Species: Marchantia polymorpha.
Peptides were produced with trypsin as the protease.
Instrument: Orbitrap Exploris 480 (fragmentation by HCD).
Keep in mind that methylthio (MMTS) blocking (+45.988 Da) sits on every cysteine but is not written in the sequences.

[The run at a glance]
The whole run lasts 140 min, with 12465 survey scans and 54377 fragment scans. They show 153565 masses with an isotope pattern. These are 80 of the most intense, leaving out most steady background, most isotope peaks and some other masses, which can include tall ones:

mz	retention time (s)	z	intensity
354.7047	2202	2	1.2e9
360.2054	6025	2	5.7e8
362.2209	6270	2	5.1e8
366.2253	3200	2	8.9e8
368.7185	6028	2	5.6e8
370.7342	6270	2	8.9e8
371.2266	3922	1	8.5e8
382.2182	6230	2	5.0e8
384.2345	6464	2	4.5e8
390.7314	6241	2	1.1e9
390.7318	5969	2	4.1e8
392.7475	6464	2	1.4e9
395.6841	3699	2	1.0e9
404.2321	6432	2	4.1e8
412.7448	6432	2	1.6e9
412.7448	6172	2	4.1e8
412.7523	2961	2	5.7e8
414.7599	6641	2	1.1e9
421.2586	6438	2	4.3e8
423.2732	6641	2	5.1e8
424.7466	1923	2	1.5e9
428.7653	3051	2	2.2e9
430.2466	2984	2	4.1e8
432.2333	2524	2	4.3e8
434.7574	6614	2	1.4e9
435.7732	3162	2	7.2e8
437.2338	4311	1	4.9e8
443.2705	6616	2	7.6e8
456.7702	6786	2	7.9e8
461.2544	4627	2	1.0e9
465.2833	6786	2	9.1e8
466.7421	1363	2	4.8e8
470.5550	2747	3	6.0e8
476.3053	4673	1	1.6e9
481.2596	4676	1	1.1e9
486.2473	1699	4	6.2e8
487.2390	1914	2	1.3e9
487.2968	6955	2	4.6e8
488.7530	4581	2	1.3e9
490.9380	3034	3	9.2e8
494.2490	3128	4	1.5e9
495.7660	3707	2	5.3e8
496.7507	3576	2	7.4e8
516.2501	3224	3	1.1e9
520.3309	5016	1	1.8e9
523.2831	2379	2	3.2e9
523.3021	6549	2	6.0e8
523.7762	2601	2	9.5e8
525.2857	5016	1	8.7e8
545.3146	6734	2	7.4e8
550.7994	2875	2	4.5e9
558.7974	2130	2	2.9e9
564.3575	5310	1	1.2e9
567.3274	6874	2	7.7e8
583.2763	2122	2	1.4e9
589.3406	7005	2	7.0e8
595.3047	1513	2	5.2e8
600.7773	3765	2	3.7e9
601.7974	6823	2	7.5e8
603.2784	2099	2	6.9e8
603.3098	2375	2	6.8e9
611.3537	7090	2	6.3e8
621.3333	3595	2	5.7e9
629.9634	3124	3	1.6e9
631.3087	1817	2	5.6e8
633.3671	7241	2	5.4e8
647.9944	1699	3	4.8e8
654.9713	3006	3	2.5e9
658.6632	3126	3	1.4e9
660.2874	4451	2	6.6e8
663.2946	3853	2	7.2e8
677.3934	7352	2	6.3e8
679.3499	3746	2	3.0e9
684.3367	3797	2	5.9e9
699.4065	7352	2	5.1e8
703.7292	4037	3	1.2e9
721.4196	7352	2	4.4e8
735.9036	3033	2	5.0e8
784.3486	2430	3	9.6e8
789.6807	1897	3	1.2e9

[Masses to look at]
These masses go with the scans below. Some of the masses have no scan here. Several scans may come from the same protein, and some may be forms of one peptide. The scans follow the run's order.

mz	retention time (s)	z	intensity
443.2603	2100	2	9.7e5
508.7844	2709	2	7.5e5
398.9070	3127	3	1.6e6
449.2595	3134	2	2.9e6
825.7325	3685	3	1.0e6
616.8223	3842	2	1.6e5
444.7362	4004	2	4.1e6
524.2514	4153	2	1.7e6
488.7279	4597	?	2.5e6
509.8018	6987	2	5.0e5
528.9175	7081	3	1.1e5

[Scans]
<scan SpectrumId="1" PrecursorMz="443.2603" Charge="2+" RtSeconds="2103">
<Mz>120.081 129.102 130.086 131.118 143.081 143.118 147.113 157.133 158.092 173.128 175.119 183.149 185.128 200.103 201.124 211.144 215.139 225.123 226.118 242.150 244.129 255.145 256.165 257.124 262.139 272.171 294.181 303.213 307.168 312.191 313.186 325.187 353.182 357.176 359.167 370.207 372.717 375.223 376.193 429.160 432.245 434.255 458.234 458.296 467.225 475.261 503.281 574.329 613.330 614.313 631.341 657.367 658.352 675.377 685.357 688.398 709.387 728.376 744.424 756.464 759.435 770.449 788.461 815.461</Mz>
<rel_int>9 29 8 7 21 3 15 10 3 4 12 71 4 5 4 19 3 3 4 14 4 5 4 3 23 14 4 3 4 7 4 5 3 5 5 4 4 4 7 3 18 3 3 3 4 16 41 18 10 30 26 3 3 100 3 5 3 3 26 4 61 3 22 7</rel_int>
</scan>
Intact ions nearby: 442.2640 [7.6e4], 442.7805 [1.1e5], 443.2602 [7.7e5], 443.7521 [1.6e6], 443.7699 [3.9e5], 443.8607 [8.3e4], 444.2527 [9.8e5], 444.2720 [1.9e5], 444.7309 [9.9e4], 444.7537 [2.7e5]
Best match: PITVVSNR
Confidence: 99%
Also possible: none found
Protein: Glyceraldehyde-3-phosphate dehydrogenase (AXG93_812s1060, A0A176VZ06)
Fragment assignments: 675.377 y6+, 183.149 a2+, 788.461 y7+, 211.144 b2+, 574.329 y5+, 475.261 y4+, 175.119 y1+, 312.191 b3+, 376.193 y3+, 359.167 y3-NH3+, 294.181 b3-H2O+, 770.449 y7-H2O+, 434.255 prec-H2O++, 657.367 y6-H2O+, 658.352 y6-NH3+, 158.092 y1-NH3+, 458.234 y4-NH3+

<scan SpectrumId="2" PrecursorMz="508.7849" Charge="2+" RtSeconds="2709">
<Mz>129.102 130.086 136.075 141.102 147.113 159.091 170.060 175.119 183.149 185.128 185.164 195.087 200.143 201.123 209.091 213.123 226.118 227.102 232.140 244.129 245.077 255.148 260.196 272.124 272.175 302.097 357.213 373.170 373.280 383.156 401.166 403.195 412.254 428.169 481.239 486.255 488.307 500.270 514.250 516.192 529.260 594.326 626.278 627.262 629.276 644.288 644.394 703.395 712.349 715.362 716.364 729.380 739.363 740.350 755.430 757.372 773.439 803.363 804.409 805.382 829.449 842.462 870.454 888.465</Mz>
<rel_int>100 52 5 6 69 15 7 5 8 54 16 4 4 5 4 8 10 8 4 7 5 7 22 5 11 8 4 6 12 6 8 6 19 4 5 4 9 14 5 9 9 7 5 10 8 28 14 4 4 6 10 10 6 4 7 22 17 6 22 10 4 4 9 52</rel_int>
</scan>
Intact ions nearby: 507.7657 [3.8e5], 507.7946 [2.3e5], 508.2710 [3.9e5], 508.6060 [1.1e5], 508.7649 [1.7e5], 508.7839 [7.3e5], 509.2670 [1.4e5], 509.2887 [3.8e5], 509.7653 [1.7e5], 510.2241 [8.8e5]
Best match: KDEGVDLLK
Confidence: 99%
Also possible: none found
Protein: Uncharacterized protein (AXG93_1409s1230, A0A176WKT2)
Fragment assignments: 129.102 y1-H2O+, 147.113 y1+, 888.465 y8+, 130.086 y1-NH3+, 644.288 b6+, 260.196 y2+, 757.372 b7+, 773.439 y7+, 500.270 prec-NH3++, 644.394 y6+, 373.280 y3+, 729.380 a7+, 226.118 b2-H2O+, 627.262 b6-NH3+, 488.307 y4+, 870.454 b8+, 529.260 b5+, 401.166 DEGV internal, 302.097 DEG internal, 227.102 b2-NH3+, 244.129 b2+, 755.430 y7-H2O+, 373.170 b3+, 739.363 b7-H2O+, 245.077 DE internal, 272.124 GVD internal, 626.278 b6-H2O+, 842.462 a8+, 740.350 b7-NH3+

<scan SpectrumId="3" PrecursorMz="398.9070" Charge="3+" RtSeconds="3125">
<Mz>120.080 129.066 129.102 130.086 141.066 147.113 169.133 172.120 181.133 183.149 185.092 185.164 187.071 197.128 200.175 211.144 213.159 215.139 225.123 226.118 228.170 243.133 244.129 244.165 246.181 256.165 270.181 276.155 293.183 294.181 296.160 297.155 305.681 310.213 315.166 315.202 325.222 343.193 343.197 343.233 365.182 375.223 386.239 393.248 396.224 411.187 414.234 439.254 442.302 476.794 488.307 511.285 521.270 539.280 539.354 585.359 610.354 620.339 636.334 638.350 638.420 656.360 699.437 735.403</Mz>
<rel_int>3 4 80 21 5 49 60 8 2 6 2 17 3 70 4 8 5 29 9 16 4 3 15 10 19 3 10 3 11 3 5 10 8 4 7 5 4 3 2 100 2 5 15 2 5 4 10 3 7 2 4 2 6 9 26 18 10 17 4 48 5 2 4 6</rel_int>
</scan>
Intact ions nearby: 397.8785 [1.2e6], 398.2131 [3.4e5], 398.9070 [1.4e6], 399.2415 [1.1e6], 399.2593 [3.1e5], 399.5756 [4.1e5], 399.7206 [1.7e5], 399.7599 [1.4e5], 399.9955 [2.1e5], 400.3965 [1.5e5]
Best match: ELADKVPVPVK
Confidence: 99%
Also possible: none found
Protein: Uncharacterized protein (AXG93_1409s1230, A0A176WKT2)
Fragment assignments: 343.233 y3+, 129.102 y1-H2O+, 197.128 VP internal, 169.133 VP-CO internal, 147.113 y1+, 638.350 b6-H2O+, 215.139 a2+, 539.354 y5+, 130.086 y1-NH3+, 246.181 y2+, 244.129 DK internal, 414.234 ADKV internal, 270.181 y5++, 225.123 b2-H2O+, 539.280 b5-H2O+, 172.120 y3++, 315.166 ADK internal, 442.302 y4+, 735.403 b7-H2O+, 638.420 y6+, 296.160 b3-H2O+, 411.187 b4-H2O+, 228.170 y2-H2O+, 325.222 y3-H2O+, 243.133 b2+, 294.181 PVP internal, 187.071 AD internal, 343.197 DKV internal, 476.794 y9++, 656.360 b6+, 393.248 VPVP internal

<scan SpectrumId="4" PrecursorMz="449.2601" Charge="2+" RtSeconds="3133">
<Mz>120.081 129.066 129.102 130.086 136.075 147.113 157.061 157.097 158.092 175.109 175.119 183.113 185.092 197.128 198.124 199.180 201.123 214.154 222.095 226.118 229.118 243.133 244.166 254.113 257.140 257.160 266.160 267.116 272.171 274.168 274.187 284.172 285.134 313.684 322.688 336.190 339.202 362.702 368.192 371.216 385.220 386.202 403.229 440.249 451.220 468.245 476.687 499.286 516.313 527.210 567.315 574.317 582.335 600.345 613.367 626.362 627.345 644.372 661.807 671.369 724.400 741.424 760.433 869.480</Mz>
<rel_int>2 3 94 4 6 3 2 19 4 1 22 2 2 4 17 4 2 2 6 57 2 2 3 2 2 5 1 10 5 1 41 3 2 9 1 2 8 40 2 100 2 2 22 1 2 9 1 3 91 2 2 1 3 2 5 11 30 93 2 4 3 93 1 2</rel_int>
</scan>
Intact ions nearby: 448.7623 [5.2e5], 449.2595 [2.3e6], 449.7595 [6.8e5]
Best match: GVPQIEVR
Confidence: 99%
Also possible: none found
Protein: Uncharacterized protein (AXG93_1409s1230, A0A176WKT2)
Fragment assignments: 371.216 y6++, 129.102 a2+, 741.424 y6+, 644.372 y5+, 516.313 y4+, 226.118 PQ internal, 274.187 y2+, 362.702 y6-NH3++, 627.345 y5-NH3+, 403.229 y3+, 175.119 y1+, 157.097 b2+, 198.124 PQ-CO internal, 626.362 y5-H2O+, 468.245 PQIE internal, 313.684 y5-H2O++, 339.202 PQI internal, 257.160 y2-NH3+, 158.092 y1-NH3+, 197.128 VP internal, 499.286 y4-NH3+, 724.400 y6-NH3+, 567.315 PQIEV internal, 243.133 IE internal, 385.220 y3-H2O+, 229.118 EV internal, 201.123 EV-CO internal, 386.202 y3-NH3+, 322.688 y5++

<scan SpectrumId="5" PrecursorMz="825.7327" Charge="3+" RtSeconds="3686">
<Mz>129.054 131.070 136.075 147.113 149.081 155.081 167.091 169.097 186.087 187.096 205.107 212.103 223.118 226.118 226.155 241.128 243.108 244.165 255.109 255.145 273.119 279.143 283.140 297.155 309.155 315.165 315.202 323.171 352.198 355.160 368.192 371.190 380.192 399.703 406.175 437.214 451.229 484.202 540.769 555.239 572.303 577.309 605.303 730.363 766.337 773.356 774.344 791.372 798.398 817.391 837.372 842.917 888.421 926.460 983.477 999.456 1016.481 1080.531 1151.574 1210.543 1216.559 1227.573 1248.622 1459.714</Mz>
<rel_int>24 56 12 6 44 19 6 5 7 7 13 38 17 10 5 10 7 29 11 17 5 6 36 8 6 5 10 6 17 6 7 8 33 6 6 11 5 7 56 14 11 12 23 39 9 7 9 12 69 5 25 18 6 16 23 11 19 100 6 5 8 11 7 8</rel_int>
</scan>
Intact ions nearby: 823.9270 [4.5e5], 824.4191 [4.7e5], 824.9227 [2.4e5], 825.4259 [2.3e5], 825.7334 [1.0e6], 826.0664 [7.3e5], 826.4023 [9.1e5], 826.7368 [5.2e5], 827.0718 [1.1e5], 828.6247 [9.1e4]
Best match: GQSLYNQPGAPGGPAPGGAPEGAEAPK
Confidence: 99%
Also possible: none found
Protein: Uncharacterized protein (AXG93_1409s1230, A0A176WKT2)
Fragment assignments: 1080.531 y12+, 798.398 y8+, 540.769 y12++, 730.363 y17++, 212.103 PGG internal, 283.140 QPG internal, 380.192 PGAPG internal, 244.165 y2+, 983.477 y11+, 1016.481 b10+, 155.081 PG internal, 842.917 y20++, 926.460 y10+, 555.239 PEGAEA internal, 136.075 imm Y, 791.372 b7+, 437.214 PGAPGG internal, 255.109 b3-H2O+, 1227.573 b13+, 999.456 b10-NH3+, 572.303 y6+, 226.118 QP internal, 315.202 y3+, 774.344 b7-NH3+, 1459.714 y17+, 484.202 PEGAE internal, 1248.622 y14+, 368.192 b4-H2O+, 243.108 NQ internal, 773.356 b7-H2O+, 186.087 b2+, 399.703 y8++, 406.175 YNQ internal, 355.160 GAPE internal, 309.155 PGGP internal, 1151.574 y13+, 147.113 y1+, 888.421 b8+, 323.171 PGAP internal, 273.119 b3+, 169.097 AP internal, 226.155 y2-H2O+, 1210.543 b13-NH3+, 451.229 PAPGGA internal

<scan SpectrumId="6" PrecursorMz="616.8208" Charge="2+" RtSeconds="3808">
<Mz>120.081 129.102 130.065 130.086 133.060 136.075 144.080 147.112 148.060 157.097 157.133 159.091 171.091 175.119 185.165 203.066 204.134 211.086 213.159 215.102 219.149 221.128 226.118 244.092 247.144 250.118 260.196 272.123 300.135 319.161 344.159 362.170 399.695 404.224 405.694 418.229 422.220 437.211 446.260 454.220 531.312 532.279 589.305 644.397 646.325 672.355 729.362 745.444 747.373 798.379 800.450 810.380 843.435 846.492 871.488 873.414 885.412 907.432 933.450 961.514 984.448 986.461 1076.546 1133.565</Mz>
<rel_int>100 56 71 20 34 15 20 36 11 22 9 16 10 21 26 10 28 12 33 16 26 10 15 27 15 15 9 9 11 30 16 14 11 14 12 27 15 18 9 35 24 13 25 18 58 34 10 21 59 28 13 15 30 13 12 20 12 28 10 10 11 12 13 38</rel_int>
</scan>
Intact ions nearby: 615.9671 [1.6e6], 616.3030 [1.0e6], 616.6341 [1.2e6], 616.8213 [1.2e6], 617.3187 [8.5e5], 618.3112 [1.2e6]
Best match: VGDDTTLLVDGK
Confidence: 99%
Also possible: none found
Protein: Glyceraldehyde-3-phosphate dehydrogenase (AXG93_812s1060, A0A176VZ06)
Fragment assignments: 129.102 a2+, 1133.565 y11+, 147.112 y1+, 319.161 y3+, 204.134 y2+, 418.229 y4+, 531.312 y5+, 157.097 b2+, 745.444 y7+, 130.086 y1-NH3+, 644.397 y6+, 1076.546 y10+, 846.492 y8+, 961.514 y9+, 272.123 b3+

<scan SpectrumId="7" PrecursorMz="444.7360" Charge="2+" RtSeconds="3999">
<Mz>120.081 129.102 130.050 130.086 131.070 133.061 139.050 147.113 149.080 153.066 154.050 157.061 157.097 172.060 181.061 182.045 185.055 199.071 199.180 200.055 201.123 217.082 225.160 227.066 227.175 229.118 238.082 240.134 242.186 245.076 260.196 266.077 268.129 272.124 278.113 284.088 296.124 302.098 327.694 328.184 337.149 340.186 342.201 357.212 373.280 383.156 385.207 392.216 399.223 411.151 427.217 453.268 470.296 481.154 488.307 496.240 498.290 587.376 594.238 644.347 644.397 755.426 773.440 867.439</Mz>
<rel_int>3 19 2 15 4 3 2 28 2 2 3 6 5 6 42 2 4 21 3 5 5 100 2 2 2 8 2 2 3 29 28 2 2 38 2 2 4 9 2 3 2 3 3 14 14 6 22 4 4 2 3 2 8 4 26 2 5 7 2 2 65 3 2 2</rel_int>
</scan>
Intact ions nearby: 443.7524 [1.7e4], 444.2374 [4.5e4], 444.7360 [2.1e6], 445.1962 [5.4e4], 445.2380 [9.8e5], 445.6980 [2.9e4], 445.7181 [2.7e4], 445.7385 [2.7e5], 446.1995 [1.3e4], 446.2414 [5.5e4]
Compared with scan 2, this peptide measures about 128.10 Da lighter. Recurring here: scan 2's y1+, y2+, y3+, y4+, y6+ and y7+. Moved by the same mass: that scan's b3+ to 245.076 (b2+ here).
Best match: DEGVDLLK
Confidence: 99%
Also possible: none found
Protein: Uncharacterized protein (AXG93_1409s1230, A0A176WKT2)
Fragment assignments: 217.082 a2+, 644.397 y6+, 272.124 GVD internal, 245.076 b2+, 147.113 y1+, 260.196 y2+, 488.307 y4+, 385.207 GVDL internal, 129.102 y1-H2O+, 130.086 y1-NH3+, 373.280 y3+, 302.098 b3+, 229.118 DL internal, 470.296 y4-H2O+, 587.376 y5+, 383.156 b4-H2O+, 201.123 DL-CO internal, 157.097 GV internal, 328.184 VDL internal, 755.426 y7-H2O+, 242.186 y2-H2O+, 199.180 LL-CO internal, 342.201 DLL internal, 227.066 b2-H2O+, 284.088 b3-H2O+, 227.175 LL internal, 773.440 y7+

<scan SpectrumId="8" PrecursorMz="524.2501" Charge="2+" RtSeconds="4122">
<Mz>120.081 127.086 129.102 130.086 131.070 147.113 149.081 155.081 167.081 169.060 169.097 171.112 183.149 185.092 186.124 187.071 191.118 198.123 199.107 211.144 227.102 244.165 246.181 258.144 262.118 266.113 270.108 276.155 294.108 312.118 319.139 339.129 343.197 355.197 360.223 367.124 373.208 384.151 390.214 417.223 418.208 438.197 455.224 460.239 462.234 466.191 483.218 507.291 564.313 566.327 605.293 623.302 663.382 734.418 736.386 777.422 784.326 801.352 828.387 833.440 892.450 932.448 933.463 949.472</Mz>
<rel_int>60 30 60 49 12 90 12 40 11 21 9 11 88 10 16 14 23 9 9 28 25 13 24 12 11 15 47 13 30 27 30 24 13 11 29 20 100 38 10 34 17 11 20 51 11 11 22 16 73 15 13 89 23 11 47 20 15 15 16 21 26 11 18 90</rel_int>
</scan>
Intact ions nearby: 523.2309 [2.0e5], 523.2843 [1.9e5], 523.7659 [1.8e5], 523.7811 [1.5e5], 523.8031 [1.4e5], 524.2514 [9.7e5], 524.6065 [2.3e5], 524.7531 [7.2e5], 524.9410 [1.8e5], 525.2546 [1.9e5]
Best match: no confident match

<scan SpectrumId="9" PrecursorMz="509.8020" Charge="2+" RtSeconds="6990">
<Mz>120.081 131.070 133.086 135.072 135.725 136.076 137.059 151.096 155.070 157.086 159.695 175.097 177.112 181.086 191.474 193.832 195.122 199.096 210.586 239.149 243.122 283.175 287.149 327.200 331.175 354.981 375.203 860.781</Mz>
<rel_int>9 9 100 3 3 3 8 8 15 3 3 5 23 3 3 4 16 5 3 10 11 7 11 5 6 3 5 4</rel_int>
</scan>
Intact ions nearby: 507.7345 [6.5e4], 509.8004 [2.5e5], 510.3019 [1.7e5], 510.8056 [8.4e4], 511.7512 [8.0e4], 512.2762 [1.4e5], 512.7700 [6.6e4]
Best match: no confident match

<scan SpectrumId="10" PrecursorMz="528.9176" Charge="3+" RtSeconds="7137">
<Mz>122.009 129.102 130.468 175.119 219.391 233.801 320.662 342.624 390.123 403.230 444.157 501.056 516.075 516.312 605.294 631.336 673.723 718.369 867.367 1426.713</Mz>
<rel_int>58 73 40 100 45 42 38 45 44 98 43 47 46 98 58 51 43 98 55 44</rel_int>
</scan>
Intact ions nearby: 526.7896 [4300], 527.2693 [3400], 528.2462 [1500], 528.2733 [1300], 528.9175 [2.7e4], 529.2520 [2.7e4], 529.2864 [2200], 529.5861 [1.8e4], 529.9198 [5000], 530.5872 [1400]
Best match: AKFEELCSDLLDR
Confidence: 99%
Also possible: none found
Protein: Uncharacterized protein (AXG93_1409s1230, A0A176WKT2)
Fragment assignments: 175.119 y1+, 516.312 y4+, 403.230 y3+, 718.369 b6+, 605.294 b5+, 867.367 b7+, 631.336 y5+

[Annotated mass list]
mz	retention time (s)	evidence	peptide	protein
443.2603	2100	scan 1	PITVVSNR	Glyceraldehyde-3-phosphate dehydrogenase (A0A176VZ06)
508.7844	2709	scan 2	KDEGVDLLK	Uncharacterized protein (A0A176WKT2)
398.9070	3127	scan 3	ELADKVPVPVK	Uncharacterized protein (A0A176WKT2)
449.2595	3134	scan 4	GVPQIEVR	Uncharacterized protein (A0A176WKT2)
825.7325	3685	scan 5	GQSLYNQPGAPGGPAPGGAPEGAEAPK	Uncharacterized protein (A0A176WKT2)
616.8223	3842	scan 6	VGDDTTLLVDGK	Glyceraldehyde-3-phosphate dehydrogenase (A0A176VZ06)
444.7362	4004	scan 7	DEGVDLLK	Uncharacterized protein (A0A176WKT2)
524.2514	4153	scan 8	unassigned	-
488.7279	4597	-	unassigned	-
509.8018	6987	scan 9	unassigned	-
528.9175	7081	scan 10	AKFEELCSDLLDR	Uncharacterized protein (A0A176WKT2)

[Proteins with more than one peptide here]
- Scans 1 and 6: 2 peptides of Glyceraldehyde-3-phosphate dehydrogenase (AXG93_812s1060, A0A176VZ06). These scans cover residues 151-170 of its 457 residues.
- Scans 2, 3, 4, 5, 7 and 10: 6 peptides of Uncharacterized protein (AXG93_1409s1230, A0A176WKT2). These scans cover residues 316-324, 373-385, 538-545, 622-632 and 669-695 of its 711 residues.